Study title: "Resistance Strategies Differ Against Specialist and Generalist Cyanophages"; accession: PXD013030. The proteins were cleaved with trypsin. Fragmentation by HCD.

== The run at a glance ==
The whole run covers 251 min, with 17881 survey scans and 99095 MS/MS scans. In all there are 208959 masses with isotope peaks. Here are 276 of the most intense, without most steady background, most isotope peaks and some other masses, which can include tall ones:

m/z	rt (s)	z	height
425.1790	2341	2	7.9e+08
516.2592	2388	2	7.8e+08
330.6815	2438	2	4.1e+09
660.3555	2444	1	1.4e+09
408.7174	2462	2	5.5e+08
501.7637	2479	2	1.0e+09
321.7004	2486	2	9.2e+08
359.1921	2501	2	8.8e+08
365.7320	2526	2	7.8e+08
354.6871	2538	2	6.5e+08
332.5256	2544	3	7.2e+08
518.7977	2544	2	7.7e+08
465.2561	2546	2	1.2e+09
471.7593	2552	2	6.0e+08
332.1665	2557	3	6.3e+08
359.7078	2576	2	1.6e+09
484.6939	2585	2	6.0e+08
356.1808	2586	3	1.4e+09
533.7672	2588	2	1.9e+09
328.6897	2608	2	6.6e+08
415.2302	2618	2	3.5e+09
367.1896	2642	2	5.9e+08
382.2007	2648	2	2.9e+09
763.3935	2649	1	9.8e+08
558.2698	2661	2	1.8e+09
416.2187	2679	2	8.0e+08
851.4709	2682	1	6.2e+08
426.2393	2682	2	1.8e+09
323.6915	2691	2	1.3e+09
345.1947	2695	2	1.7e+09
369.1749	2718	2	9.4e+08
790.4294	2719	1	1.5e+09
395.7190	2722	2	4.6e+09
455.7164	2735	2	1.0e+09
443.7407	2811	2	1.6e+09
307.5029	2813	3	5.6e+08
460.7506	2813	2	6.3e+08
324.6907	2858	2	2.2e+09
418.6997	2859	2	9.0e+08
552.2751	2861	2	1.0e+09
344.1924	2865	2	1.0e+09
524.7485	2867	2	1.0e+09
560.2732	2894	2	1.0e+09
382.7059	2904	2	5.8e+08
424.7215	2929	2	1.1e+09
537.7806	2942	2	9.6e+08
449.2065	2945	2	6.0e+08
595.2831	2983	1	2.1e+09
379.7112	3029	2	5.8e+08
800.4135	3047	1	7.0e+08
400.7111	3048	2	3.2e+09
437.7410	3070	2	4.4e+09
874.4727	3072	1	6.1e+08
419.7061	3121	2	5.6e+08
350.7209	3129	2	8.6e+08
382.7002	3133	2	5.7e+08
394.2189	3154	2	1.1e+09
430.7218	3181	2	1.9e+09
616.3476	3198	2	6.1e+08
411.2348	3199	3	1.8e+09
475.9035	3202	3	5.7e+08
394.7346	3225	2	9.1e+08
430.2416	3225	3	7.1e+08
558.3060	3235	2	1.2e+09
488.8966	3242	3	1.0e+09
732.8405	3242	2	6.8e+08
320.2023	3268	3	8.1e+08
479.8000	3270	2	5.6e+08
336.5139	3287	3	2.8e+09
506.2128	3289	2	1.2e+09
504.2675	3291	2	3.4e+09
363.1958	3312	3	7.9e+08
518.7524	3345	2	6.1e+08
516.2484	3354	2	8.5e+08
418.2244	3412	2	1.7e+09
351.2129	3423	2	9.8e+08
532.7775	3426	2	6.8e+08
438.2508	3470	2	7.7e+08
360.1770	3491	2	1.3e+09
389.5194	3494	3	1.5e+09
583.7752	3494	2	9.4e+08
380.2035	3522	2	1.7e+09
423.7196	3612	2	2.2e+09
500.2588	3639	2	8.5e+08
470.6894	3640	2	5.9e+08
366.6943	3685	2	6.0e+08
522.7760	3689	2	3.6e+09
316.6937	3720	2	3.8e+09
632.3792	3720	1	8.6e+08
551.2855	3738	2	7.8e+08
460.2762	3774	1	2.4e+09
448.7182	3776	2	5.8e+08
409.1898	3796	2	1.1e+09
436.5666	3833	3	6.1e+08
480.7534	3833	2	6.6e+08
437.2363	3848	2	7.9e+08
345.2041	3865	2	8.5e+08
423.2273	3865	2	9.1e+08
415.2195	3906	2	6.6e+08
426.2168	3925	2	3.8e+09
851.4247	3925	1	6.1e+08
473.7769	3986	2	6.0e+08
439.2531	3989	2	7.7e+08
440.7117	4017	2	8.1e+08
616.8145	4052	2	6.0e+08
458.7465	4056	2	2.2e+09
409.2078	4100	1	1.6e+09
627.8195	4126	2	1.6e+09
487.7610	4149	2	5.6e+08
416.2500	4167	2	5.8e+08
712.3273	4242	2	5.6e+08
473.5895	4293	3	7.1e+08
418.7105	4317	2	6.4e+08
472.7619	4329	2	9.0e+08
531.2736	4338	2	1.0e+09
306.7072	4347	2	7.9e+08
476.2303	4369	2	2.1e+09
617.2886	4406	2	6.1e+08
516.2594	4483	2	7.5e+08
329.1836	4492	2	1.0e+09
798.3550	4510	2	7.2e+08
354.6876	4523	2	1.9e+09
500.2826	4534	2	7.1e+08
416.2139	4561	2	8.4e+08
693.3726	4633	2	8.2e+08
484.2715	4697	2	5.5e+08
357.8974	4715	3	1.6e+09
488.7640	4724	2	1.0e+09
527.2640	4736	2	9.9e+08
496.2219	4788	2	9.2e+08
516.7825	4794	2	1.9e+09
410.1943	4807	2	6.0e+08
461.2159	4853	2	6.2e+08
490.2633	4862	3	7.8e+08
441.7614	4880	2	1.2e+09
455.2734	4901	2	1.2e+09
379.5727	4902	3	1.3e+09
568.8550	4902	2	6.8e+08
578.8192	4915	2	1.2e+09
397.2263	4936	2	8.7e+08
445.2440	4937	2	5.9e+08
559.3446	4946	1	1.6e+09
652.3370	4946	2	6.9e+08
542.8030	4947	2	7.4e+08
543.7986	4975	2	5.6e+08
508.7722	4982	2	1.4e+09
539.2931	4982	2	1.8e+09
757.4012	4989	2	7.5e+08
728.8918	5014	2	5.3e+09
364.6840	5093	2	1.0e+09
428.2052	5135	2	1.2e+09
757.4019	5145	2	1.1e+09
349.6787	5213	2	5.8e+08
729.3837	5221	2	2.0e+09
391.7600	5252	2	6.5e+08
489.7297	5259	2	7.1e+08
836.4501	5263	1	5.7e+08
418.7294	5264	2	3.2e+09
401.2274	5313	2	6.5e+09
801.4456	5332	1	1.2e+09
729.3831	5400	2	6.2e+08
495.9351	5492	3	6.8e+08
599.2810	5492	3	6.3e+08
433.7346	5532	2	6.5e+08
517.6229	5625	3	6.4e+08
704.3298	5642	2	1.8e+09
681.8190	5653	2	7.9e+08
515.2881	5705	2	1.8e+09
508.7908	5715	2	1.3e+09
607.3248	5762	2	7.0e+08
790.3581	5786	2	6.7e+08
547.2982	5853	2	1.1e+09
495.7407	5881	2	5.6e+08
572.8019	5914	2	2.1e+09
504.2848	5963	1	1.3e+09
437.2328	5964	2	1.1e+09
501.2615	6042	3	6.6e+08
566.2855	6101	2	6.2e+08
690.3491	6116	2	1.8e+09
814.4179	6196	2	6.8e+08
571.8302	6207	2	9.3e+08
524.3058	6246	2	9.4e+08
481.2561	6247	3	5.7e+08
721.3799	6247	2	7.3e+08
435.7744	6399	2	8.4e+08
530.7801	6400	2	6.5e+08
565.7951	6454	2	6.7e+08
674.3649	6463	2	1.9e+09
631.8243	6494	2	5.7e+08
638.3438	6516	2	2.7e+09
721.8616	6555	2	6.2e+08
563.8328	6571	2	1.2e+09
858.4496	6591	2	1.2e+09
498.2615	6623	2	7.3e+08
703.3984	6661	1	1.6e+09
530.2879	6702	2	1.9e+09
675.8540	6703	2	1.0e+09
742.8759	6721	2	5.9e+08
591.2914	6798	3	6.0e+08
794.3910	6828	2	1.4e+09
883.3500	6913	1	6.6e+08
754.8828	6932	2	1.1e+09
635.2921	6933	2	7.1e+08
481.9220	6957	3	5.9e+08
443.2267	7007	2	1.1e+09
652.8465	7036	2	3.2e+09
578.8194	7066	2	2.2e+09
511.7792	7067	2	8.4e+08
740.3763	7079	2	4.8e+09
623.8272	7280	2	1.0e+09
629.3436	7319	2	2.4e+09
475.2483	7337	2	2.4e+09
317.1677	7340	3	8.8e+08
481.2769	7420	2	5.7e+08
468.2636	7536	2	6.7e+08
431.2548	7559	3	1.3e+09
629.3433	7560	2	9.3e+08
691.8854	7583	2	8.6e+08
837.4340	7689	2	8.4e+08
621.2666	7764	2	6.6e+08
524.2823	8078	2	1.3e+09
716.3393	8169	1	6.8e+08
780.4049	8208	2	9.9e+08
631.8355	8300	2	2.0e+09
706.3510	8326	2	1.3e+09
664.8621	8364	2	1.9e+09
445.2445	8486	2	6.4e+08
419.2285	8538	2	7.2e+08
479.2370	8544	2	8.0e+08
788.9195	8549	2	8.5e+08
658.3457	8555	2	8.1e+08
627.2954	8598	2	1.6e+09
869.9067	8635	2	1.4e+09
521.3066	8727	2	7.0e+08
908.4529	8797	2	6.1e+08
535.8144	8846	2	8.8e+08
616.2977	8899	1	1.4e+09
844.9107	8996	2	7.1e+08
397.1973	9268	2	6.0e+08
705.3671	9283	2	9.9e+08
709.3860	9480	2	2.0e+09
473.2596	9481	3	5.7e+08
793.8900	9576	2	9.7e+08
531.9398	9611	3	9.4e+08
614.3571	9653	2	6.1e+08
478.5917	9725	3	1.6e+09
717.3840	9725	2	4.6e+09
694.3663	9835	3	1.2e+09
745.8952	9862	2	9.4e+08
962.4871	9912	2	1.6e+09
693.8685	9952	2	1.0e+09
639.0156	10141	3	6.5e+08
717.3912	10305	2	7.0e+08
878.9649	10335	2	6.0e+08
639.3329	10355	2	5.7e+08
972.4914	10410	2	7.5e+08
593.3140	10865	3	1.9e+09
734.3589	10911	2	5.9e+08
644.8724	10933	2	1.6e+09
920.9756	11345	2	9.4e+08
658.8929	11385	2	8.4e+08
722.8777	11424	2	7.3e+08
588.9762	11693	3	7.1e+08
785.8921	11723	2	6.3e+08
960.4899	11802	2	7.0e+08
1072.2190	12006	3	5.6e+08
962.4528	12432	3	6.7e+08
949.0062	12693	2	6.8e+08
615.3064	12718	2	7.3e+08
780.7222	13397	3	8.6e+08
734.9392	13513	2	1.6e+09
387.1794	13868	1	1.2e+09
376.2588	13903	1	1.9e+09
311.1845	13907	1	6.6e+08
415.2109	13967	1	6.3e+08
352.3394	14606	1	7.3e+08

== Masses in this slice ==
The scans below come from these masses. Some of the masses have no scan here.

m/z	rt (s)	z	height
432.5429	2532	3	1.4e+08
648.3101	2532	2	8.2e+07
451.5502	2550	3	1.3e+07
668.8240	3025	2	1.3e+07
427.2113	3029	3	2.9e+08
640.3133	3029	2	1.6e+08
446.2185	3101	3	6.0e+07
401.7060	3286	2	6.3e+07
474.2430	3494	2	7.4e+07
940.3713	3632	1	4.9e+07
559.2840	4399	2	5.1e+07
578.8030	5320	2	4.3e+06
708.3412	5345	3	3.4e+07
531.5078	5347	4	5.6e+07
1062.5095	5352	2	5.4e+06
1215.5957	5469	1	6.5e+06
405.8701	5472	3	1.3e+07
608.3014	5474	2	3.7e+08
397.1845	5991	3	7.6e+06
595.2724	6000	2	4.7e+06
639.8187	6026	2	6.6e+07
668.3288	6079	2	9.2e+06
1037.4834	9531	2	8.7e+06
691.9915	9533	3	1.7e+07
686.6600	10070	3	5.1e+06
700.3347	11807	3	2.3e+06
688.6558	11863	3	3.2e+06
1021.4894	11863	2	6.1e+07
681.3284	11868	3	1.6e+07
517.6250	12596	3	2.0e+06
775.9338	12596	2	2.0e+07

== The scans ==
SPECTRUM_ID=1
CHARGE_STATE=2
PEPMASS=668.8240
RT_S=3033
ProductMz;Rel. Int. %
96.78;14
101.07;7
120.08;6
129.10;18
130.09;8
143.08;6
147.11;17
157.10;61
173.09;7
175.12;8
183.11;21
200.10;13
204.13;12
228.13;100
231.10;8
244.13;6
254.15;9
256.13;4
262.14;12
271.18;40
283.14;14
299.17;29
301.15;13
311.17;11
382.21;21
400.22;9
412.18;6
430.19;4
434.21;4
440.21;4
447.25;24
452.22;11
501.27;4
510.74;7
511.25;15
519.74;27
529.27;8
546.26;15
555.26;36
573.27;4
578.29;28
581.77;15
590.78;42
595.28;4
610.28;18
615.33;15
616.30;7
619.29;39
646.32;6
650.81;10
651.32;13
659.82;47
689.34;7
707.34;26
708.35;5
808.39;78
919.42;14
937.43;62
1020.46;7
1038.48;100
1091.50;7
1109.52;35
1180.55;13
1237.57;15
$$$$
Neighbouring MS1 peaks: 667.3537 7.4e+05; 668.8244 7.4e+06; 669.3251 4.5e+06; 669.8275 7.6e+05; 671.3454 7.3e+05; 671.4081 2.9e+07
Labelled peaks: 147.11 [y1] | 262.14 [y2] | 447.25 [y3] | 578.29 [y4] | 707.34 [y5] | 808.39 [y6] | 937.43 [y7] | 1038.48 [y8] | 519.74 [y8^2] | 1109.52 [y9] | 555.26 [y9^2] | 1180.55 [y10] | 590.78 [y10^2] | 1237.57 [y11] | 619.29 [y11^2] | 157.10 [b2] | 228.13 [b3] | 299.17 [b4] | 400.22 [b5] | 529.27 [b6] | 130.09 [y1-NH3] | 244.13 [y2-H2O] | 919.42 [y7-H2O] | 1020.46 [y8-H2O] | 510.74 [y8-H2O^2] | 1091.50 [y9-H2O] | 546.26 [y9-H2O^2] | 581.77 [y10-H2O^2] | 610.28 [y11-H2O^2] | 382.21 [b5-H2O] | 511.25 [b6-H2O] | 129.10 [a2] | 271.18 [a4] | 501.27 [a6] | 659.82 [precursor-H2O^2] | 143.08 [internal AA] | 173.09 [internal AT] | 200.10 [internal GAA] | 231.10 [internal TE] | 301.15 [internal K(cam)D]
Proposed peptide: VGAATETEMK(cam)DK
How sure: likely, 75%
Runners-up: something unlisted, long shot, 25%

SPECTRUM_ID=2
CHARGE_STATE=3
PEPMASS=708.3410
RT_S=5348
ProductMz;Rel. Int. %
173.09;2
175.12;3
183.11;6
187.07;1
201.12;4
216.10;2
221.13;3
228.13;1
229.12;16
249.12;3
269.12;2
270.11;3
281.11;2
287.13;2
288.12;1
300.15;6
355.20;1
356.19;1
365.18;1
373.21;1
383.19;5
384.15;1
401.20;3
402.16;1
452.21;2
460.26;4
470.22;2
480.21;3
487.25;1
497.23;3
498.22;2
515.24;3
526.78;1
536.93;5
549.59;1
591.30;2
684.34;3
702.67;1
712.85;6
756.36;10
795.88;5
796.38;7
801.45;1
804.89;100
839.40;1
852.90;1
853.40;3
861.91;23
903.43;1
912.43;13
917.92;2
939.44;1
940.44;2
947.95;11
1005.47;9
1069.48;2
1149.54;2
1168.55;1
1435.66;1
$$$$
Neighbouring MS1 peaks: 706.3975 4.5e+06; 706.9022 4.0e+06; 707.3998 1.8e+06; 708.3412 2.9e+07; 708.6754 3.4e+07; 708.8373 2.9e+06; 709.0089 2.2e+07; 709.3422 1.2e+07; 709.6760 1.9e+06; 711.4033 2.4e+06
Labelled peaks: 175.12 [y1] | 460.26 [y3] | 526.78 [y8^2] | 591.30 [y9^2] | 684.34 [y11^2] | 712.85 [y12^2] | 804.89 [y14^2] | 861.91 [y15^2] | 912.43 [y16^2] | 947.95 [y17^2] | 1005.47 [y18^2] | 229.12 [b2] | 300.15 [b3] | 401.20 [b4] | 515.24 [b5] | 287.13 [y2-NH3] | 795.88 [y14-H2O^2] | 796.38 [y14-NH3^2] | 852.90 [y15-H2O^2] | 853.40 [y15-NH3^2] | 903.43 [y16-H2O^2] | 939.44 [y17-NH3^2] | 383.19 [b4-H2O] | 497.23 [b5-H2O] | 498.22 [b5-NH3] | 201.12 [a2] | 373.21 [a4] | 487.25 [a5] | 702.67 [precursor-NH3^3] | 173.09 [internal AT] | 187.07 [internal DA] | 216.10 [internal TN] | 270.11 [internal DAT-H2O] | 288.12 [internal DAT] | 402.16 [internal DATN]
Proposed peptide: LDATNPSGGEEQIHVDRER
How sure: near certain, 99%

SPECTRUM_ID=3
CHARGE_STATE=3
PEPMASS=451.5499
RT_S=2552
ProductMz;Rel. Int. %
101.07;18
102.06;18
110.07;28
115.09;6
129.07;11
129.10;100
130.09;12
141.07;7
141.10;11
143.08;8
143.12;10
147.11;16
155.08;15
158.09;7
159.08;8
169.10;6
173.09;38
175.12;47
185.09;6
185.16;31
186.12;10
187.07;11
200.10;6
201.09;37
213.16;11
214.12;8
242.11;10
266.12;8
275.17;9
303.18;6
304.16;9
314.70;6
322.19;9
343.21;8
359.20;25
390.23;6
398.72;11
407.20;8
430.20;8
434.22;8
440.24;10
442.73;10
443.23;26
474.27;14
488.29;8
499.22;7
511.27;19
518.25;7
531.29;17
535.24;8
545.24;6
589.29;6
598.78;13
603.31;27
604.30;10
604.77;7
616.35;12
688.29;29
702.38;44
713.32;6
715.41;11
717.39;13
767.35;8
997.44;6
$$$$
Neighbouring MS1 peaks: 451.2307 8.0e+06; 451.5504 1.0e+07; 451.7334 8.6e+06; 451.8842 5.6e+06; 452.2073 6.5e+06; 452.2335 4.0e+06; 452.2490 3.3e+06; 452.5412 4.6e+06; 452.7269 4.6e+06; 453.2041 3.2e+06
Labelled peaks: 147.11 [y1] | 390.23 [y3] | 767.35 [y6] | 997.44 [y8] | 499.22 [y8^2] | 598.78 [y11^2] | 214.12 [b2] | 130.09 [y1-NH3] | 129.10 [a1] | 186.12 [a2] | 102.06 [E immonium]
Proposed peptide: (cam)-VGAATETEM(ox)KDK
How sure: likely, 70%
Runners-up: something unlisted, long shot, 30%

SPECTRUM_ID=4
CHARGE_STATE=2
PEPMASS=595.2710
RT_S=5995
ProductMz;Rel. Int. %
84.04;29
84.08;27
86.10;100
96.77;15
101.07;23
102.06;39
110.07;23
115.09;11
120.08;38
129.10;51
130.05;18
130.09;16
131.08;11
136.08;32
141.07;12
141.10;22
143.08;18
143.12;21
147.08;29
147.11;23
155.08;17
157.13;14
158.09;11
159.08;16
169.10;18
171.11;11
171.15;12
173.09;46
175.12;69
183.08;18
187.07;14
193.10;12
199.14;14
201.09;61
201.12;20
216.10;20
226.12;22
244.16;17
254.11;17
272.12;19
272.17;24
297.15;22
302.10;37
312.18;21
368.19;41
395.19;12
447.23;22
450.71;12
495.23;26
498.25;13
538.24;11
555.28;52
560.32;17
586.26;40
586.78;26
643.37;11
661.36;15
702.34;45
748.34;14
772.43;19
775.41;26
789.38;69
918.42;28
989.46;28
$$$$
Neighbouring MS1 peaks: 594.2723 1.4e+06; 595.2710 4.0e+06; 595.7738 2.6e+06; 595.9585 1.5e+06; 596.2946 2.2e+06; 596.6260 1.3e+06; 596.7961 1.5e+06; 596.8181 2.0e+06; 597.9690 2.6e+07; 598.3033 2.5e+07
Labelled peaks: 175.12 [y1] | 312.18 [y2] | 498.25 [y3] | 555.28 [y4] | 702.34 [y5] | 789.38 [y6] | 395.19 [y6^2] | 918.42 [y7] | 989.46 [y8] | 495.23 [y8^2] | 201.09 [b2] | 272.12 [b3] | 158.09 [y1-NH3] | 538.24 [y4-NH3] | 450.71 [y7-H2O^2] | 183.08 [b2-H2O] | 254.11 [b3-H2O] | 102.06 [a1] | 173.09 [a2] | 586.26 [precursor-H2O^2] | 115.09 [internal AA-CO] | 143.08 [internal AA] | 84.04 [E-H2O immonium] | 110.07 [H immonium] | 120.08 [F immonium]
Proposed peptide: EAAESFGWHR
How sure: near certain, 99%

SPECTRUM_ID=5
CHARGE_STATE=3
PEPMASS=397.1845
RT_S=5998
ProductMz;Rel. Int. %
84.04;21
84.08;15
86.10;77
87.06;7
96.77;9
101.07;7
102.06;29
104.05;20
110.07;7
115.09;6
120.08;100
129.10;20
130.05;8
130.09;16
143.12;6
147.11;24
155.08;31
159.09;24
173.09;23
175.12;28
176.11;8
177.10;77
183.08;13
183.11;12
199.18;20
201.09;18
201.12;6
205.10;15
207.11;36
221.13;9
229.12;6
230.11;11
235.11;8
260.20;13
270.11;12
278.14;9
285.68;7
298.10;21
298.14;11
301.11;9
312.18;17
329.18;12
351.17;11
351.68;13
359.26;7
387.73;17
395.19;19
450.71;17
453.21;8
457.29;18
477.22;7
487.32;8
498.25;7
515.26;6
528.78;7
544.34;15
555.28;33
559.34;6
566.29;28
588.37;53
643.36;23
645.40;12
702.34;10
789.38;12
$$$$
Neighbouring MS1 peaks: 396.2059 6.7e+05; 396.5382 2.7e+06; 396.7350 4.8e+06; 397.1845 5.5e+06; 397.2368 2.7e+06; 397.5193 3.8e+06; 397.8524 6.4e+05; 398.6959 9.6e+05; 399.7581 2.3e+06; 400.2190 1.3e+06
The same neutral mass as scan 4, in a different charge state and at about the same time. Recurring here: scan 4's b2, y1, y2, y3, y4, y5, y6 and y6^2.
Labelled peaks: 175.12 [y1] | 312.18 [y2] | 498.25 [y3] | 555.28 [y4] | 278.14 [y4^2] | 702.34 [y5] | 351.68 [y5^2] | 789.38 [y6] | 395.19 [y6^2] | 201.09 [b2] | 450.71 [y7-H2O^2] | 183.08 [b2-H2O] | 102.06 [a1] | 173.09 [a2] | 84.04 [E-H2O immonium] | 110.07 [H immonium] | 120.08 [F immonium] | 159.09 [W immonium]
Proposed peptide: EAAESFGWHR
How sure: near certain, 99%

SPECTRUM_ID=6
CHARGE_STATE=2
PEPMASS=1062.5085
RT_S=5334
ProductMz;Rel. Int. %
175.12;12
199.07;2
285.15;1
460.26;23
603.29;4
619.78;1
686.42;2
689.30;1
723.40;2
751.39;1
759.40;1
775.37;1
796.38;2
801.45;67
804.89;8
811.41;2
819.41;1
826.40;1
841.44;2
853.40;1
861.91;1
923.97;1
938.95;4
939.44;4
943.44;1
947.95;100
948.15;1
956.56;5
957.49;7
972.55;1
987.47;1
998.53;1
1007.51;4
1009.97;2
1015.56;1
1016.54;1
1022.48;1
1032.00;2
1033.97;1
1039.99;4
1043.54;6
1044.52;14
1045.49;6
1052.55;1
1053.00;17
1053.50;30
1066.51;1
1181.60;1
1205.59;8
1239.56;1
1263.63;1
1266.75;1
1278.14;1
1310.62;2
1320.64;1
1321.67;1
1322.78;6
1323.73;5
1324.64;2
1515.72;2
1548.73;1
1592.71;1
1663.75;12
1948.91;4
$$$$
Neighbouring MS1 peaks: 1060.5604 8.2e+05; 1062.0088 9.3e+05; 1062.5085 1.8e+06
Labelled peaks: 175.12 [y1] | 460.26 [y3] | 811.41 [y6] | 1052.55 [y8] | 1181.60 [y9] | 804.89 [y14^2] | 861.91 [y15^2] | 947.95 [y17^2] | 1548.73 [b15] | 1663.75 [b16] | 1948.91 [b18] | 796.38 [y14-NH3^2] | 853.40 [y15-NH3^2] | 938.95 [y17-H2O^2] | 939.44 [y17-NH3^2] | 1053.00 [precursor-H2O^2] | 1053.50 [precursor-NH3^2]
Proposed peptide: LDATNPSGGEEQIHVDRER via the M+1 peak
How sure: near certain, 99%

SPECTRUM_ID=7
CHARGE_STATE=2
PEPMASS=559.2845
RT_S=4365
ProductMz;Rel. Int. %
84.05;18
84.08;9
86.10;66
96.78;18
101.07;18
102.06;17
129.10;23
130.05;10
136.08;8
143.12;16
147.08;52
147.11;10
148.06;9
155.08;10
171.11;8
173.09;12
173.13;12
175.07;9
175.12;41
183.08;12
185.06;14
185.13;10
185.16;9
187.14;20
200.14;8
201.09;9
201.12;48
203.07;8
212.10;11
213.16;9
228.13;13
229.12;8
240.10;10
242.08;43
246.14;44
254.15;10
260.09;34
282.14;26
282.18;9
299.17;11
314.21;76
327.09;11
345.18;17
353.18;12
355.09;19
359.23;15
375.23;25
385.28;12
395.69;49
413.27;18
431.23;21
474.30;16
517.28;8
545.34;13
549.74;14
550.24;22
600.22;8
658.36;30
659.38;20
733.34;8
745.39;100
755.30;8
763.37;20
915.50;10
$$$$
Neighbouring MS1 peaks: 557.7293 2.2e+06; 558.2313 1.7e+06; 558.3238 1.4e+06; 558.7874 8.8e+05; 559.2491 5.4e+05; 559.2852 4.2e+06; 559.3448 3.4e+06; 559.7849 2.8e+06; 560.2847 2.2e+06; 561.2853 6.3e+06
Labelled peaks: 175.12 [y1] | 431.23 [y4] | 658.36 [y6] | 745.39 [y7] | 915.50 [y9] | 203.07 [b2] | 260.09 [b3] | 185.06 [b2-H2O] | 242.08 [b3-H2O] | 175.07 [a2] | 299.17 [internal VQA] | 345.18 [internal SGLS] | 84.05 [Q-NH3 immonium] | 86.10 [L/I immonium] | 101.07 [Q immonium]
Proposed peptide: DSGLSVQANAR
How sure: near certain, 99%

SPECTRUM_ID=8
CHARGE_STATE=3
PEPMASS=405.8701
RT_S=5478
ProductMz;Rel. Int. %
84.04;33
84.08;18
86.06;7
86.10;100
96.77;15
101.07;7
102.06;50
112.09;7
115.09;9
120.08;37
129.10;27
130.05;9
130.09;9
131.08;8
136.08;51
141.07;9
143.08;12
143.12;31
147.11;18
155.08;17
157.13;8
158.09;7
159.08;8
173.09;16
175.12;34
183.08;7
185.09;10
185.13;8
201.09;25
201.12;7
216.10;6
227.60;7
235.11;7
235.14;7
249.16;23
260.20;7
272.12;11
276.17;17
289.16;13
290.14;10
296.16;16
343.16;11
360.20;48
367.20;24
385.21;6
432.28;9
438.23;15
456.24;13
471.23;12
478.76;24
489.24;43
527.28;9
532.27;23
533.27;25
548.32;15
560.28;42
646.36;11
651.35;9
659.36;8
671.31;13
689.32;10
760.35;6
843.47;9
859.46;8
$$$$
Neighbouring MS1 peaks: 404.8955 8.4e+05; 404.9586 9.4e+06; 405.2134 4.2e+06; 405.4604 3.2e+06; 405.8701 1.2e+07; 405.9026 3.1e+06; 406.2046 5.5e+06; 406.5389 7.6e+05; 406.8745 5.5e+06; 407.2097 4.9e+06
Labelled peaks: 175.12 [y1] | 289.16 [y2] | 360.20 [y3] | 489.24 [y4] | 560.28 [y5] | 689.32 [y6] | 760.35 [y7] | 201.09 [b2] | 385.21 [b4] | 456.24 [b5] | 527.28 [b6] | 158.09 [y1-NH3] | 471.23 [y4-H2O] | 671.31 [y6-H2O] | 183.08 [b2-H2O] | 296.16 [b3-H2O] | 367.20 [b4-H2O] | 438.23 [b5-H2O] | 102.06 [a1] | 173.09 [a2] | 115.09 [internal AA-CO] | 143.08 [internal AA] | 157.13 [internal AL-CO] | 185.13 [internal AL] | 272.12 [internal AAE] | 343.16 [internal AAAE] | 84.04 [E-H2O immonium] | 86.10 [L/I immonium] | 112.09 [R-NH3 immonium]
Proposed peptide: EALAAAEAEANR
How sure: near certain, 99%

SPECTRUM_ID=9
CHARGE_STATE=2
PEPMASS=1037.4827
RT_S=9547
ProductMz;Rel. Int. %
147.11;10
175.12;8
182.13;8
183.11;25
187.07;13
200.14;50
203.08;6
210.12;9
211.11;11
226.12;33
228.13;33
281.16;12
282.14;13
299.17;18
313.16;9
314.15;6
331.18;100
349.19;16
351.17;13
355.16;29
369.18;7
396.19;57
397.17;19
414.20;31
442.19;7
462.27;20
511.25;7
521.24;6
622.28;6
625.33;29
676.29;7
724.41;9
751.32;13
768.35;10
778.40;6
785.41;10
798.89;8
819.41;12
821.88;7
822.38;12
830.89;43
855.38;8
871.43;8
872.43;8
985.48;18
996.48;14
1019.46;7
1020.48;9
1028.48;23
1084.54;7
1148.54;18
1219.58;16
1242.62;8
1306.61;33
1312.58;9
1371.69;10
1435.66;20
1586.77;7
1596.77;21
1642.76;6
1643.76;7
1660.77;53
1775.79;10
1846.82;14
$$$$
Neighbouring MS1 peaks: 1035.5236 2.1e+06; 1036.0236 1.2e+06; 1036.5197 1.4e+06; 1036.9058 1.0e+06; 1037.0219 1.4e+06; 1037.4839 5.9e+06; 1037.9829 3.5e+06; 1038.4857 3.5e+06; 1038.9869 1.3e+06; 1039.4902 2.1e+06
Labelled peaks: 147.11 [y1] | 349.19 [y2] | 462.27 [y3] | 625.33 [y4] | 724.41 [y5] | 871.43 [y6] | 985.48 [y7] | 1148.54 [y8] | 1219.58 [y9] | 1306.61 [y10] | 1435.66 [y11] | 1660.77 [y13] | 830.89 [y13^2] | 1775.79 [y14] | 1846.82 [y15] | 228.13 [b2] | 299.17 [b3] | 414.20 [b4] | 511.25 [b5] | 768.35 [b7] | 855.38 [b8] | 331.18 [y2-H2O] | 1084.54 [y8-CH4SO] | 1242.62 [y10-CH4SO] | 1596.77 [y13-CH4SO] | 1642.76 [y13-H2O] | 798.89 [y13-CH4SO^2] | 821.88 [y13-H2O^2] | 822.38 [y13-NH3^2] | 210.12 [b2-H2O] | 211.11 [b2-NH3] | 281.16 [b3-H2O] | 282.14 [b3-NH3] | 396.19 [b4-H2O] | 397.17 [b4-NH3] | 622.28 [b6-NH3] | 751.32 [b7-NH3] | 200.14 [a2] | 1028.48 [precursor-H2O^2] | 187.07 [internal AD] | 226.12 [internal PQ] | 355.16 [internal PQE] | 442.19 [internal PQES] | 676.29 [internal PQESAY] | 1643.76 [y13-H2O+i]
Proposed peptide: QVADPQESAYNM(ox)VYLW(ox)K
How sure: very likely, 90%

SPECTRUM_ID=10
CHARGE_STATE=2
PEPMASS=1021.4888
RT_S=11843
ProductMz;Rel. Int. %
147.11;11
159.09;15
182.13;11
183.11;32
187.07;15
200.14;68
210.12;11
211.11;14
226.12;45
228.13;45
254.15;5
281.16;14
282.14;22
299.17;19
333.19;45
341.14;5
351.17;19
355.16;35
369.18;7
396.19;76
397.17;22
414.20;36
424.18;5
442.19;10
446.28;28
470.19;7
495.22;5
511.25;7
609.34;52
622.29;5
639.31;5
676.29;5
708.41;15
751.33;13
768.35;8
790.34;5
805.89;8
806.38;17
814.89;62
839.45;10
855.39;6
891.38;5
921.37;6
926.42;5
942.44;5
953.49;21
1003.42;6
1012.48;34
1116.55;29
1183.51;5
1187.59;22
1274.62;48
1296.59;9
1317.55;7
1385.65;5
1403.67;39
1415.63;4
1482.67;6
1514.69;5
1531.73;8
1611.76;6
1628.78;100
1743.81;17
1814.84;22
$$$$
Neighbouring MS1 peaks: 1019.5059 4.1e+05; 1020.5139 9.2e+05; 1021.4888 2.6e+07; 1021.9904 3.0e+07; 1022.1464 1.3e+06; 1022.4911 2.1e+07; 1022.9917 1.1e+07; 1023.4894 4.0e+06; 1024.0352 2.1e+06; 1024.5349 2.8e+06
Compared with scan 9, the neutral mass is about 31.99 Da lighter. The peaks in common include that scan's b2, b3, b4, b5, b7, b8 and y1. Moved by the same mass: scan 9's y6 to 839.45, y7 to 953.49, y8 to 1116.55, y9 to 1187.59, y10 to 1274.62.
Labelled peaks: 147.11 [y1] | 333.19 [y2] | 446.28 [y3] | 609.34 [y4] | 708.41 [y5] | 839.45 [y6] | 953.49 [y7] | 1116.55 [y8] | 1187.59 [y9] | 1274.62 [y10] | 1403.67 [y11] | 1531.73 [y12] | 1628.78 [y13] | 814.89 [y13^2] | 1743.81 [y14] | 1814.84 [y15] | 228.13 [b2] | 299.17 [b3] | 414.20 [b4] | 511.25 [b5] | 639.31 [b6] | 768.35 [b7] | 855.39 [b8] | 926.42 [b9] | 1385.65 [y11-H2O] | 1514.69 [y12-NH3] | 1611.76 [y13-NH3] | 805.89 [y13-H2O^2] | 806.38 [y13-NH3^2] | 210.12 [b2-H2O] | 211.11 [b2-NH3] | 281.16 [b3-H2O] | 282.14 [b3-NH3] | 396.19 [b4-H2O] | 397.17 [b4-NH3] | 622.29 [b6-NH3] | 751.33 [b7-NH3] | 1317.55 [b12-NH3] | 1415.63 [b13-H2O] | 200.14 [a2] | 1012.48 [precursor-H2O^2] | 187.07 [internal AD] | 226.12 [internal PQ] | 341.14 [internal DPQ] | 355.16 [internal PQE] | 442.19 [internal PQES] | 470.19 [internal DPQE] | 676.29 [internal PQESAY] | 159.09 [W immonium]
Proposed peptide: QVADPQESAYNMVYLWK
How sure: near certain, 99%

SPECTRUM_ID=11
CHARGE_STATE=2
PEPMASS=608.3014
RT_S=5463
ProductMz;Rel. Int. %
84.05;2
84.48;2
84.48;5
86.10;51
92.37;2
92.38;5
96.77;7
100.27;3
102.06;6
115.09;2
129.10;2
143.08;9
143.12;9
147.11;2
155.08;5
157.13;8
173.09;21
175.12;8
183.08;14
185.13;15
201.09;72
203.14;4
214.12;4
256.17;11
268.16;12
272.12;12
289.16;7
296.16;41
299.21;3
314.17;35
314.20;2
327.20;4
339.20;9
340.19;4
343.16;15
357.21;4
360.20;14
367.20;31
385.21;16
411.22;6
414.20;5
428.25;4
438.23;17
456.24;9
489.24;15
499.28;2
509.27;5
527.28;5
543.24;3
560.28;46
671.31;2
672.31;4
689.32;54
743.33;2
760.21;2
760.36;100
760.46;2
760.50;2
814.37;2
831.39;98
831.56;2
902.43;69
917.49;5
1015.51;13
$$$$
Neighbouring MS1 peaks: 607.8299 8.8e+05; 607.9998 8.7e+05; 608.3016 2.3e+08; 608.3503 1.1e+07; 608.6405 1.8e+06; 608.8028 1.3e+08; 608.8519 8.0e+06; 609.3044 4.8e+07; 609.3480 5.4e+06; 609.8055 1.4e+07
The same neutral mass as scan 8, at another charge and at about the same time. Shared peaks include scan 8's b6, y1, y2, y3, y4, y5, y6 and y7.
Labelled peaks: 175.12 [y1] | 289.16 [y2] | 360.20 [y3] | 489.24 [y4] | 560.28 [y5] | 689.32 [y6] | 760.36 [y7] | 831.39 [y8] | 902.43 [y9] | 1015.51 [y10] | 201.09 [b2] | 314.17 [b3] | 385.21 [b4] | 456.24 [b5] | 527.28 [b6] | 671.31 [y6-H2O] | 743.33 [y7-NH3] | 814.37 [y8-NH3] | 183.08 [b2-H2O] | 296.16 [b3-H2O] | 367.20 [b4-H2O] | 438.23 [b5-H2O] | 509.27 [b6-H2O] | 102.06 [a1] | 173.09 [a2] | 357.21 [a4] | 428.25 [a5] | 499.28 [a6] | 115.09 [internal AA-CO] | 143.08 [internal AA] | 157.13 [internal AL-CO] | 185.13 [internal AL] | 214.12 [internal AAA] | 256.17 [internal ALA] | 272.12 [internal AAE] | 327.20 [internal ALAA] | 343.16 [internal AAAE] | 84.05 [E-H2O immonium] | 86.10 [L/I immonium]
Proposed peptide: EALAAAEAEANR
How sure: near certain, 99%

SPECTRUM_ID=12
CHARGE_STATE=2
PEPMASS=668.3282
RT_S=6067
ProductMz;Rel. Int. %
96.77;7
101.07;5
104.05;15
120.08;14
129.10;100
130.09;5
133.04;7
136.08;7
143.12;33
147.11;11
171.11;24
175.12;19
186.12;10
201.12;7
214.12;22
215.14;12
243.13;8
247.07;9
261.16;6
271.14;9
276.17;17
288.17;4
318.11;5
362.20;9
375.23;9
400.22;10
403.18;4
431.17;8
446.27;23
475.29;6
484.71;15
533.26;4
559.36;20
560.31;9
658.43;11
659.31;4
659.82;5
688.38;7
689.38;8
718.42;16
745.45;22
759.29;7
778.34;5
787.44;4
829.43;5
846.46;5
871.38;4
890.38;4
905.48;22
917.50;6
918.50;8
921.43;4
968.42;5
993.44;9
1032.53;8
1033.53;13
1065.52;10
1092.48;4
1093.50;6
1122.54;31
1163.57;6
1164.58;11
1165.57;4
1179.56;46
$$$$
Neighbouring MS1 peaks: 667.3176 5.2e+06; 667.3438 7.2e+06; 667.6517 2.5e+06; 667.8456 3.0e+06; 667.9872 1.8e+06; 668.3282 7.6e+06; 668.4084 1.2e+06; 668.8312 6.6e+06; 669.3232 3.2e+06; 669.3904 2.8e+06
Labelled peaks: 175.12 [y1] | 276.17 [y2] | 375.23 [y3] | 446.27 [y4] | 559.36 [y5] | 658.43 [y6] | 745.45 [y7] | 905.48 [y8] | 1065.52 [y9] | 533.26 [y9^2] | 1122.54 [y10] | 1179.56 [y11] | 214.12 [b2] | 271.14 [b3] | 431.17 [b4] | 890.38 [b8] | 759.29 [b7-H2O] | 129.10 [a1] | 186.12 [a2] | 403.18 [a4] | 659.82 [precursor-NH3^2] | 143.12 [internal AV-CO] | 171.11 [internal AV] | 201.12 [internal VT] | 133.04 [C(cam) immonium]
Proposed peptide: (cam)-VGGC(cam)C(cam)SVIAVTR
How sure: very likely, 85%
Runners-up: something unlisted, long shot, 15%

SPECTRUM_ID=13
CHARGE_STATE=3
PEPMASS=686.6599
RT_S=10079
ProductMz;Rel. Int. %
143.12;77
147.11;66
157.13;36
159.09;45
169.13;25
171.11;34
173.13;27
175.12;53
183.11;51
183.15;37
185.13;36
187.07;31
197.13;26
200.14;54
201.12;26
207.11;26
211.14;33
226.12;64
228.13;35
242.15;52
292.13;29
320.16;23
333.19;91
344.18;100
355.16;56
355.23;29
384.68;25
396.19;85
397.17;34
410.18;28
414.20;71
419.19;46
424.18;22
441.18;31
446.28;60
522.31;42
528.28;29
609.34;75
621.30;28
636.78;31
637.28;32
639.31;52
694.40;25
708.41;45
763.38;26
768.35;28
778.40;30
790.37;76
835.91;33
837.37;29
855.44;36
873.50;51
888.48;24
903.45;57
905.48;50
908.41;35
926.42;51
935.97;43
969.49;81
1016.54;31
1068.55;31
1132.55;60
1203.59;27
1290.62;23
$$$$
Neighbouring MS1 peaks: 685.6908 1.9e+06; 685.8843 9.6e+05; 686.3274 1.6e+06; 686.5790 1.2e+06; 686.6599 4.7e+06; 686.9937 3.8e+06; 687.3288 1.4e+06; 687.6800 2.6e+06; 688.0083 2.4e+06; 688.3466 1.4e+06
Compared with scan 9, the neutral mass is about 15.99 Da lighter. Recurring here: scan 9's b2, b4, b7 and y1. Shifted by that mass: that scan's y2 to 333.19, y3 to 446.28, y4 to 609.34, y5 to 708.41, y6 to 855.44.
Labelled peaks: 147.11 [y1] | 333.19 [y2] | 446.28 [y3] | 609.34 [y4] | 708.41 [y5] | 855.44 [y6] | 969.49 [y7] | 1132.55 [y8] | 1203.59 [y9] | 1290.62 [y10] | 228.13 [b2] | 414.20 [b4] | 639.31 [b6] | 768.35 [b7] | 926.42 [b9] | 905.48 [y7-CH4SO] | 1068.55 [y8-CH4SO] | 396.19 [b4-H2O] | 397.17 [b4-NH3] | 621.30 [b6-H2O] | 837.37 [b8-H2O] | 908.41 [b9-H2O] | 200.14 [a2] | 143.12 [internal VA-CO] | 171.11 [internal VA] | 187.07 [internal AD] | 226.12 [internal PQ] | 355.16 [internal PQE] | 159.09 [W immonium]
Proposed peptide: QVADPQESAYNM(ox)VYLWK
How sure: near certain, 99%

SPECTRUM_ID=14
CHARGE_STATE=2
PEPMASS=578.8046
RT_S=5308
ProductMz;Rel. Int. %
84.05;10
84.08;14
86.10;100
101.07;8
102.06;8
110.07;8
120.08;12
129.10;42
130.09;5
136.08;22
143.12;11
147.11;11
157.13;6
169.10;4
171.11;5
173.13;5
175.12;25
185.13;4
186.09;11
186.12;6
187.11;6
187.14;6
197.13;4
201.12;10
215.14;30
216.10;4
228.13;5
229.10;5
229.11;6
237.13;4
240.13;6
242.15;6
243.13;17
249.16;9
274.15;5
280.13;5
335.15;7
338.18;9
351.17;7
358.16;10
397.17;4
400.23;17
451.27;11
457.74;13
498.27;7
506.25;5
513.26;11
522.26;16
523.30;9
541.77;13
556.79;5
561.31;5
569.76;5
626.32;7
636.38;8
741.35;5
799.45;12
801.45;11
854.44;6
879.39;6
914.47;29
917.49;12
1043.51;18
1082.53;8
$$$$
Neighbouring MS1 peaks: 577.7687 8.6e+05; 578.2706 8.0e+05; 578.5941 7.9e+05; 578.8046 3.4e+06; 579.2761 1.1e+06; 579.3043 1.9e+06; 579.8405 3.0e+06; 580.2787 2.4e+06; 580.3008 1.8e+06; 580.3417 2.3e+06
Labelled peaks: 175.12 [y1] | 338.18 [y2] | 451.27 [y3] | 636.38 [y4] | 799.45 [y5] | 400.23 [y5^2] | 914.47 [y6] | 457.74 [y6^2] | 1043.51 [y7] | 522.26 [y7^2] | 243.13 [b2] | 358.16 [b3] | 513.26 [y7-H2O^2] | 215.14 [a2] | 84.05 [E-H2O immonium] | 86.10 [L/I immonium] | 102.06 [E immonium] | 136.08 [Y immonium]
Proposed peptide: IEDYK(cam)IYR
How sure: very likely, 90%

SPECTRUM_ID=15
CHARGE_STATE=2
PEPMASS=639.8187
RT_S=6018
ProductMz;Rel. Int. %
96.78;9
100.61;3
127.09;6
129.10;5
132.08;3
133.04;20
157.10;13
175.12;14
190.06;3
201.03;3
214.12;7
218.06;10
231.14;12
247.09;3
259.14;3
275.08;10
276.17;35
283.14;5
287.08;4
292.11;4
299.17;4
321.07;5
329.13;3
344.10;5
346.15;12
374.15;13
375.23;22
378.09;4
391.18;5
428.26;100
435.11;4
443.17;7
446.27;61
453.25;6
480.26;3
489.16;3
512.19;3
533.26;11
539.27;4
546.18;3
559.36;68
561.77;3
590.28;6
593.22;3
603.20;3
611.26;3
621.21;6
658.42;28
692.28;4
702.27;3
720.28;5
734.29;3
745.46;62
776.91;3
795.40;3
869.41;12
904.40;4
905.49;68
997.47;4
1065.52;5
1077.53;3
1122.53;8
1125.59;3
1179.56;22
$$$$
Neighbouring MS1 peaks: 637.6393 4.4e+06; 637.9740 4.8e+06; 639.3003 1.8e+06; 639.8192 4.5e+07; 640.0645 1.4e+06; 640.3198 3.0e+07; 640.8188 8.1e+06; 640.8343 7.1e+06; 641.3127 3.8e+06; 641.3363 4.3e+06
Compared with scan 12, this peptide measures about 57.02 Da lighter. Recurring here: scan 12's y5, y6, y7, y8, y9, y9^2, y10 and y11. Shifted by that mass: scan 12's b2 to 157.10, b3 to 214.12, b4 to 374.15.
Labelled peaks: 175.12 [y1] | 276.17 [y2] | 375.23 [y3] | 446.27 [y4] | 559.36 [y5] | 658.42 [y6] | 745.46 [y7] | 905.49 [y8] | 453.25 [y8^2] | 1065.52 [y9] | 533.26 [y9^2] | 1122.53 [y10] | 561.77 [y10^2] | 1179.56 [y11] | 590.28 [y11^2] | 157.10 [b2] | 214.12 [b3] | 374.15 [b4] | 621.21 [b6] | 720.28 [b7] | 904.40 [b9] | 259.14 [y2-NH3] | 428.26 [y4-H2O] | 603.20 [b6-H2O] | 702.27 [b7-H2O] | 129.10 [a2] | 346.15 [a4] | 593.22 [a6] | 692.28 [a7] | 190.06 [internal GC(cam)-CO] | 218.06 [internal GC(cam)] | 275.08 [internal GGC(cam)] | 321.07 [internal C(cam)C(cam)] | 378.09 [internal GC(cam)C(cam)] | 435.11 [internal GGC(cam)C(cam)] | 133.04 [C(cam) immonium]
Proposed peptide: VGGC(cam)C(cam)SVIAVTR
How sure: near certain, 99%

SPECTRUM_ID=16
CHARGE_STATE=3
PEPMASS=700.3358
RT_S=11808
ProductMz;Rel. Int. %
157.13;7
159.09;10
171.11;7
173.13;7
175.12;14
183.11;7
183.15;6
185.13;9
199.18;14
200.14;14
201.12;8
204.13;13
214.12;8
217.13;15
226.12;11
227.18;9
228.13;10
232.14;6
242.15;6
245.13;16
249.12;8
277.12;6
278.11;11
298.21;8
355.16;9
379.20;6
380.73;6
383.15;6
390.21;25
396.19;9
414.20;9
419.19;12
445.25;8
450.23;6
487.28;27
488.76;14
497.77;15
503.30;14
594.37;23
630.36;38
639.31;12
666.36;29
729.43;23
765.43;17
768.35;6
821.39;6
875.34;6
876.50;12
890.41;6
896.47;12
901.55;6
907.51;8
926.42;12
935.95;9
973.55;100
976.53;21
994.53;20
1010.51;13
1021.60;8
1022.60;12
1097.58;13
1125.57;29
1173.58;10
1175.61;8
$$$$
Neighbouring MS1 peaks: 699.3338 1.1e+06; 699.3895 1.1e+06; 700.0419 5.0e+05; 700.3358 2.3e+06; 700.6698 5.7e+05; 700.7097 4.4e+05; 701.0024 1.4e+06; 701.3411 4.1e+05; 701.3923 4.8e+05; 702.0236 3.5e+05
Labelled peaks: no assignments
Proposed peptide: no peptide assigned

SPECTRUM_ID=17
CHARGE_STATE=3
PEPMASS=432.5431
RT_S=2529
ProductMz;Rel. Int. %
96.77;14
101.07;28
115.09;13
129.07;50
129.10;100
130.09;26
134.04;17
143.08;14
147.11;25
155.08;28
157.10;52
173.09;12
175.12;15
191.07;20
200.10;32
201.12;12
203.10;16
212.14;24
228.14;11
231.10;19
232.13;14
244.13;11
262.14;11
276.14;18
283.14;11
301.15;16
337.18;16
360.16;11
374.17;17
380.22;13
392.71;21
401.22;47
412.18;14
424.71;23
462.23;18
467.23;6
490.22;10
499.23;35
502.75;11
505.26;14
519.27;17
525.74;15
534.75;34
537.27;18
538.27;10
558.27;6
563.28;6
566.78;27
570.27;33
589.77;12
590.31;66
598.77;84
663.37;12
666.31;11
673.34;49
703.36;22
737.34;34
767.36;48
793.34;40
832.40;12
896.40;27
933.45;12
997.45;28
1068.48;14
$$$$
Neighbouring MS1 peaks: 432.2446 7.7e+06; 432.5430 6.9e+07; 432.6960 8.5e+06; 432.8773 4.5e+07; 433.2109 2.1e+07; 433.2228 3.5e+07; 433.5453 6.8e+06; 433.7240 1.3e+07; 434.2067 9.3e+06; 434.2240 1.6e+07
Labelled peaks: 147.11 [y1] | 262.14 [y2] | 537.27 [y4] | 666.31 [y5] | 767.36 [y6] | 896.40 [y7] | 997.45 [y8] | 499.23 [y8^2] | 1068.48 [y9] | 534.75 [y9^2] | 570.27 [y10^2] | 598.77 [y11^2] | 157.10 [b2] | 228.14 [b3] | 130.09 [y1-NH3] | 244.13 [y2-H2O] | 703.36 [y6-CH4SO] | 832.40 [y7-CH4SO] | 933.45 [y8-CH4SO] | 467.23 [y8-CH4SO^2] | 490.22 [y8-H2O^2] | 502.75 [y9-CH4SO^2] | 525.74 [y9-H2O^2] | 538.27 [y10-CH4SO^2] | 566.78 [y11-CH4SO^2] | 589.77 [y11-H2O^2] | 129.10 [a2] | 101.07 [internal GA-CO] | 115.09 [internal AA-CO] | 129.07 [internal GA] | 143.08 [internal AA] | 155.08 [internal AT-H2O] | 173.09 [internal AT] | 200.10 [internal GAA] | 203.10 [internal TE-CO] | 231.10 [internal TE] | 276.14 [internal M(ox)K] | 301.15 [internal GAAT]
Proposed peptide: VGAATETEM(ox)KDK
How sure: near certain, 99%

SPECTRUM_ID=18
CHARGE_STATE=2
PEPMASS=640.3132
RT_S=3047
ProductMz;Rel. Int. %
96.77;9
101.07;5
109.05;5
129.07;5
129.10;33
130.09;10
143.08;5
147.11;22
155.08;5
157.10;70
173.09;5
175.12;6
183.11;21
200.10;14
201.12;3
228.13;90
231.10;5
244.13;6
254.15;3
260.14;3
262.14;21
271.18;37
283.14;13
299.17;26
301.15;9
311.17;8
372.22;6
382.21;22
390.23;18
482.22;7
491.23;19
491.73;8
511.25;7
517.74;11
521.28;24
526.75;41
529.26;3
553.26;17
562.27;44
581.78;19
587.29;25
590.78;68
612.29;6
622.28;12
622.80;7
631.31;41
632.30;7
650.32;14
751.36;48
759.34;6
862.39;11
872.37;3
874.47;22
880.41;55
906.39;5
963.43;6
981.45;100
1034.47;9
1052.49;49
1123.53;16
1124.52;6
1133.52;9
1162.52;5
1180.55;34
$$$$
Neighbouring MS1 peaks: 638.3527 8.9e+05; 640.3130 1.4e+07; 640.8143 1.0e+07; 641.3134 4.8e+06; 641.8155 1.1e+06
Against scan 17, this peptide measures about 16.00 Da lighter. Recurring here: scan 17's b2, b3, y1 and y2. Moved by the same mass: that scan's y4 to 521.28, y5 to 650.32, y6 to 751.36, y7 to 880.41, y8 to 981.45.
Labelled peaks: 147.11 [y1] | 262.14 [y2] | 390.23 [y3] | 521.28 [y4] | 650.32 [y5] | 751.36 [y6] | 880.41 [y7] | 981.45 [y8] | 491.23 [y8^2] | 1052.49 [y9] | 526.75 [y9^2] | 1123.53 [y10] | 562.27 [y10^2] | 1180.55 [y11] | 590.78 [y11^2] | 157.10 [b2] | 228.13 [b3] | 299.17 [b4] | 529.26 [b6] | 1133.52 [b11] | 130.09 [y1-NH3] | 244.13 [y2-H2O] | 372.22 [y3-H2O] | 632.30 [y5-H2O] | 862.39 [y7-H2O] | 482.22 [y8-H2O^2] | 1034.47 [y9-H2O] | 517.74 [y9-H2O^2] | 553.26 [y10-H2O^2] | 581.78 [y11-H2O^2] | 382.21 [b5-H2O] | 511.25 [b6-H2O] | 129.10 [a2] | 271.18 [a4] | 631.31 [precursor-H2O^2] | 101.07 [internal GA-CO] | 129.07 [internal GA] | 143.08 [internal AA] | 155.08 [internal AT-H2O] | 173.09 [internal AT] | 200.10 [internal GAA] | 231.10 [internal TE] | 260.14 [internal MK] | 301.15 [internal GAAT]
Proposed peptide: VGAATETEMKDK
How sure: near certain, 99%

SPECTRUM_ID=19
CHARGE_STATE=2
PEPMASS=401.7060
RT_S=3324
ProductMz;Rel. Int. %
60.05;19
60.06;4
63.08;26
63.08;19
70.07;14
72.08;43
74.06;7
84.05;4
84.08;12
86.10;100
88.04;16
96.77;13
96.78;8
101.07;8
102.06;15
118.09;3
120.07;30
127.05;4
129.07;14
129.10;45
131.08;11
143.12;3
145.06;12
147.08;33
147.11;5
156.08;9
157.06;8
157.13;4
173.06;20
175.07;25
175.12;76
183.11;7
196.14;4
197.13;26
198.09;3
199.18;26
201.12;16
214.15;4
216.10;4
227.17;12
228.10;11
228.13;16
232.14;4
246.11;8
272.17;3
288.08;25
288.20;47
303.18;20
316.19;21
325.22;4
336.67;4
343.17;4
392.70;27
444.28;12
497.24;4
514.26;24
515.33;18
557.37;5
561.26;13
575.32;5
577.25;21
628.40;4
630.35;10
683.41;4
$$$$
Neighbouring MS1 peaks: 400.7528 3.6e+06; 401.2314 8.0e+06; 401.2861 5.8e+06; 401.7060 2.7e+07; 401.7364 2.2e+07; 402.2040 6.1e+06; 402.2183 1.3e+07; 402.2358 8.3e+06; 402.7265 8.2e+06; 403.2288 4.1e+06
Labelled peaks: 175.12 [y1] | 303.18 [y2] | 515.33 [y4] | 630.35 [y5] | 173.06 [b2] | 288.08 [b3] | 88.04 [a1] | 145.06 [a2] | 392.70 [precursor-H2O^2] | 72.08 [V immonium] | 84.05 [Q-NH3 immonium] | 86.10 [L/I immonium] | 101.07 [Q immonium]
Proposed peptide: DGDLVQR
How sure: likely, 70%
Runners-up: something unlisted, long shot, 30%

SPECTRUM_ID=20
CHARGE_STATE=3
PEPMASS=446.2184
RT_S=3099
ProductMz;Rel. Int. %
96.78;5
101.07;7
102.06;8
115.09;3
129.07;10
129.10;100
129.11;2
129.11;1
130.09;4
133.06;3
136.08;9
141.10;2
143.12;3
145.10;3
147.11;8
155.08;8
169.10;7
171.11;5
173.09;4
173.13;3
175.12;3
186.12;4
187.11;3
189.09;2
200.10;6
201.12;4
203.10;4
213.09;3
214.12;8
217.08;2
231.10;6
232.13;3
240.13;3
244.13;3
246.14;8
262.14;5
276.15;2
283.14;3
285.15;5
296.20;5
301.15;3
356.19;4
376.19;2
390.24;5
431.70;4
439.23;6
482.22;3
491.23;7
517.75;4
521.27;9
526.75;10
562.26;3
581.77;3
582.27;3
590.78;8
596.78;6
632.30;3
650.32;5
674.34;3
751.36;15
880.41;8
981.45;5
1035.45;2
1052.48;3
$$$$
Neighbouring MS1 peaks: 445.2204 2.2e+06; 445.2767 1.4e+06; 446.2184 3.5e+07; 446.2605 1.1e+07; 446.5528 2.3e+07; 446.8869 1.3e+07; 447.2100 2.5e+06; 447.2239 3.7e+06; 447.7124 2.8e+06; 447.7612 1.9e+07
Relative to scan 18, this peptide measures about 57.02 Da heavier. The peaks in common include that scan's y5, y6, y7, y8, y8^2, y9^2, y10^2 and y11^2. Moved by the same mass: scan 18's b2 to 214.12, b3 to 285.15, b4 to 356.19.
Labelled peaks: 147.11 [y1] | 262.14 [y2] | 390.24 [y3] | 521.27 [y4] | 650.32 [y5] | 751.36 [y6] | 376.19 [y6^2] | 880.41 [y7] | 981.45 [y8] | 491.23 [y8^2] | 526.75 [y9^2] | 562.26 [y10^2] | 590.78 [y11^2] | 214.12 [b2] | 285.15 [b3] | 356.19 [b4] | 130.09 [y1-NH3] | 244.13 [y2-H2O] | 187.11 [y3-NH3^2] | 632.30 [y5-H2O] | 431.70 [y7-H2O^2] | 482.22 [y8-H2O^2] | 517.75 [y9-H2O^2] | 581.77 [y11-H2O^2] | 439.23 [b5-H2O] | 129.10 [a1] | 186.12 [a2] | 101.07 [internal GA-CO] | 129.07 [internal GA] | 145.10 [internal AT-CO] | 155.08 [internal AT-H2O] | 173.09 [internal AT] | 200.10 [internal GAA] | 203.10 [internal TE-CO] | 213.09 [internal TE-H2O] | 231.10 [internal TE] | 301.15 [internal GAAT] | 102.06 [E immonium] | 582.27 [y11-H2O^2+i]
Proposed peptide: (cam)-VGAATETEMKDK
How sure: very likely, 85%
Runners-up: something unlisted, long shot, 15%

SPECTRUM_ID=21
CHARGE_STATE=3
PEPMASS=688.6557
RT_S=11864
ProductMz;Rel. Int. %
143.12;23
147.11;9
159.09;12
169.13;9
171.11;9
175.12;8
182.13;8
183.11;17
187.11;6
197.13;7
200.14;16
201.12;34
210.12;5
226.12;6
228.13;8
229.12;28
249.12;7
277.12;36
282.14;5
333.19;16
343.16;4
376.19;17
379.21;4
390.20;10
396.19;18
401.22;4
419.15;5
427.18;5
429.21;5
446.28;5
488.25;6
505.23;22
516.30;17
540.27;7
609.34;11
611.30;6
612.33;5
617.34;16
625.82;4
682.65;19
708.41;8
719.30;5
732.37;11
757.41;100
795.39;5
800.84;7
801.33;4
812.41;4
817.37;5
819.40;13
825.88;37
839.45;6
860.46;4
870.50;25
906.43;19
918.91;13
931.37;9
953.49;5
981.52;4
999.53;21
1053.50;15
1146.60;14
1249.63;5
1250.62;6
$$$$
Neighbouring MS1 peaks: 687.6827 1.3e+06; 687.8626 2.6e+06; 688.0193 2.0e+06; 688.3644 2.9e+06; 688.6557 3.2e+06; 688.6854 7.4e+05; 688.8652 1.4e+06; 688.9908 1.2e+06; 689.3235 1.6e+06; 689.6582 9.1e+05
Compared with scan 10, this peptide measures about 21.98 Da heavier. Shared peaks include that scan's b2, y1, y2, y4, y5, y6 and y7. Moved by the same mass, divided by the ion's charge: that scan's y13^2 to 825.88.
Labelled peaks: 147.11 [y1] | 333.19 [y2] | 609.34 [y4] | 708.41 [y5] | 839.45 [y6] | 953.49 [y7] | 825.88 [y13^2] | 918.91 [y15^2] | 228.13 [b2] | 817.37 [y13-NH3^2] | 210.12 [b2-H2O] | 282.14 [b3-NH3] | 396.19 [b4-H2O] | 931.37 [b9-NH3] | 200.14 [a2] | 682.65 [precursor-H2O^3] | 159.09 [W immonium]
Proposed peptide: QVADPQESAYNMVYLWK, carrying a sodium ion in place of a proton (+21.982 Da) at an undetermined site
How sure: very likely, 90%

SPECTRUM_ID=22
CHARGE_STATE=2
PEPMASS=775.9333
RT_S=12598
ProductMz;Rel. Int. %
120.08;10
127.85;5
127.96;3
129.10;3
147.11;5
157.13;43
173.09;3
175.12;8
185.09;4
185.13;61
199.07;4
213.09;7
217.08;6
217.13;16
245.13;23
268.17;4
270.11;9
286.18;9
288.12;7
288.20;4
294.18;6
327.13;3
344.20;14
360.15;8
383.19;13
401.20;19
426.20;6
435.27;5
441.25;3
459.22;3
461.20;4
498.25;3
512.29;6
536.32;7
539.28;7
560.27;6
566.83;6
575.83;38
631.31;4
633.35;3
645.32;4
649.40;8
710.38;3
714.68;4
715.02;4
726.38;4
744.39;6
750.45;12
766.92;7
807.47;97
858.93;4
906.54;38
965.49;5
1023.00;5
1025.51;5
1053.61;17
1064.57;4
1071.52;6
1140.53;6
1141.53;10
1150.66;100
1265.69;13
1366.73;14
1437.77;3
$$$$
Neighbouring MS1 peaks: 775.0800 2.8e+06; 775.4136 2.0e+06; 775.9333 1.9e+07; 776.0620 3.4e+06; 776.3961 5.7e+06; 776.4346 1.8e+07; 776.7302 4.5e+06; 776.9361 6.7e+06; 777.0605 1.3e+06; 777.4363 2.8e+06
Labelled peaks: 175.12 [y1] | 288.20 [y2] | 435.27 [y3] | 536.32 [y4] | 649.40 [y5] | 750.45 [y6] | 807.47 [y7] | 906.54 [y8] | 1053.61 [y9] | 1150.66 [y10] | 575.83 [y10^2] | 1265.69 [y11] | 633.35 [y11^2] | 1366.73 [y12] | 1437.77 [y13] | 185.13 [b2] | 286.18 [b3] | 401.20 [b4] | 498.25 [b5] | 645.32 [b6] | 744.39 [b7] | 566.83 [y10-H2O^2] | 710.38 [y13-H2O^2] | 268.17 [b3-H2O] | 383.19 [b4-H2O] | 726.38 [b7-H2O] | 157.13 [a2] | 766.92 [precursor-H2O^2] | 173.09 [internal AT] | 185.09 [internal DP-CO] | 199.07 [internal TD-H2O] | 213.09 [internal DP] | 217.08 [internal TD] | 217.13 [internal PF-CO] | 245.13 [internal PF] | 270.11 [internal ATD-H2O] | 288.12 [internal ATD] | 344.20 [internal PFV] | 360.15 [internal DPF] | 459.22 [internal DPFV] | 461.20 [internal TDPF] | 120.08 [F immonium]
Proposed peptide: IATDPFVGTLTFIR
How sure: near certain, 99%

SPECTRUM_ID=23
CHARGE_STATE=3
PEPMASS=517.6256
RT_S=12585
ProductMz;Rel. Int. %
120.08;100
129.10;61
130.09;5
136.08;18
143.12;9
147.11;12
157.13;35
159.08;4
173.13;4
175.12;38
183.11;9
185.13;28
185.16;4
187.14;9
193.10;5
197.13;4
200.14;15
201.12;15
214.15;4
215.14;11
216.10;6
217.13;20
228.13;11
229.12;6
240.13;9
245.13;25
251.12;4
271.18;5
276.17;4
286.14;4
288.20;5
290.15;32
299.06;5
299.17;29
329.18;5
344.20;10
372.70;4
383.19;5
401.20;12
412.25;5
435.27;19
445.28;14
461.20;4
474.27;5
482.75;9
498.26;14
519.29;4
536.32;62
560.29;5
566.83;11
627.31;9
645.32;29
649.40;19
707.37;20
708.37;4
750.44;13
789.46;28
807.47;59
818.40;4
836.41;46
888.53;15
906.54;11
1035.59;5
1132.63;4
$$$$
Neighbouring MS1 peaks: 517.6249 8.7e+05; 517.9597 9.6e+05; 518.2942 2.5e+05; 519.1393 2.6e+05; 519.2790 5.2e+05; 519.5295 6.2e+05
Same neutral mass as scan 22, in a different charge state and at about the same time. Shared peaks include that scan's y1, y2, y3, y4, y5, y6, y7 and y8.
Labelled peaks: 175.12 [y1] | 288.20 [y2] | 435.27 [y3] | 536.32 [y4] | 649.40 [y5] | 750.44 [y6] | 807.47 [y7] | 906.54 [y8] | 185.13 [b2] | 401.20 [b4] | 498.26 [b5] | 645.32 [b6] | 271.18 [y2-NH3] | 519.29 [y4-NH3] | 789.46 [y7-H2O] | 888.53 [y8-H2O] | 1035.59 [y9-H2O] | 566.83 [y10-H2O^2] | 383.19 [b4-H2O] | 627.31 [b6-H2O] | 157.13 [a2] | 159.08 [internal GT] | 187.14 [internal TL-CO] | 197.13 [internal TL-H2O] | 215.14 [internal TL] | 217.13 [internal PF-CO] | 245.13 [internal PF] | 344.20 [internal PFV] | 461.20 [internal TDPF] | 120.08 [F immonium]
Proposed peptide: IATDPFVGTLTFIR
How sure: near certain, 99%

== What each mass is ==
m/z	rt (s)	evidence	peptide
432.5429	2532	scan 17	VGAATETEM(ox)KDK
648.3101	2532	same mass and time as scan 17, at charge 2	VGAATETEM(ox)KDK
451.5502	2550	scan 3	(cam)-VGAATETEM(ox)KDK (uncertain)
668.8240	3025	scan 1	VGAATETEMK(cam)DK (uncertain)
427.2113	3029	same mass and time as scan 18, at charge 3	VGAATETEMKDK
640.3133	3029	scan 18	VGAATETEMKDK
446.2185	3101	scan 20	(cam)-VGAATETEMKDK
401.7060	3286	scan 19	DGDLVQR (uncertain)
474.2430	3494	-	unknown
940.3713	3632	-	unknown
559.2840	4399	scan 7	DSGLSVQANAR
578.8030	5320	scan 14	IEDYK(cam)IYR
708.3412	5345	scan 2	LDATNPSGGEEQIHVDRER
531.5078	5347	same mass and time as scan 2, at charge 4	LDATNPSGGEEQIHVDRER
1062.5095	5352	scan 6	LDATNPSGGEEQIHVDRER via the M+1 peak
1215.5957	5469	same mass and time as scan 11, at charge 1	EALAAAEAEANR
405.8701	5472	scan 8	EALAAAEAEANR
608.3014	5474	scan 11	EALAAAEAEANR
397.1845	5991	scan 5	EAAESFGWHR
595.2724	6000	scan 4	EAAESFGWHR
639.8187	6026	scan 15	VGGC(cam)C(cam)SVIAVTR
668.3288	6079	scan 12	(cam)-VGGC(cam)C(cam)SVIAVTR
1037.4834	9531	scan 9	QVADPQESAYNM(ox)VYLW(ox)K
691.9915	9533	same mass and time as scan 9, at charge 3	QVADPQESAYNM(ox)VYLW(ox)K
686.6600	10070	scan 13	QVADPQESAYNM(ox)VYLWK
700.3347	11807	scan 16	unknown
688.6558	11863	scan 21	QVADPQESAYNMVYLWK plus a sodium ion in place of a proton (+21.982 Da), site not determined
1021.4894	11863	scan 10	QVADPQESAYNMVYLWK
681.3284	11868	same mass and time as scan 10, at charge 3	QVADPQESAYNMVYLWK
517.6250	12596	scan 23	IATDPFVGTLTFIR
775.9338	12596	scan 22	IATDPFVGTLTFIR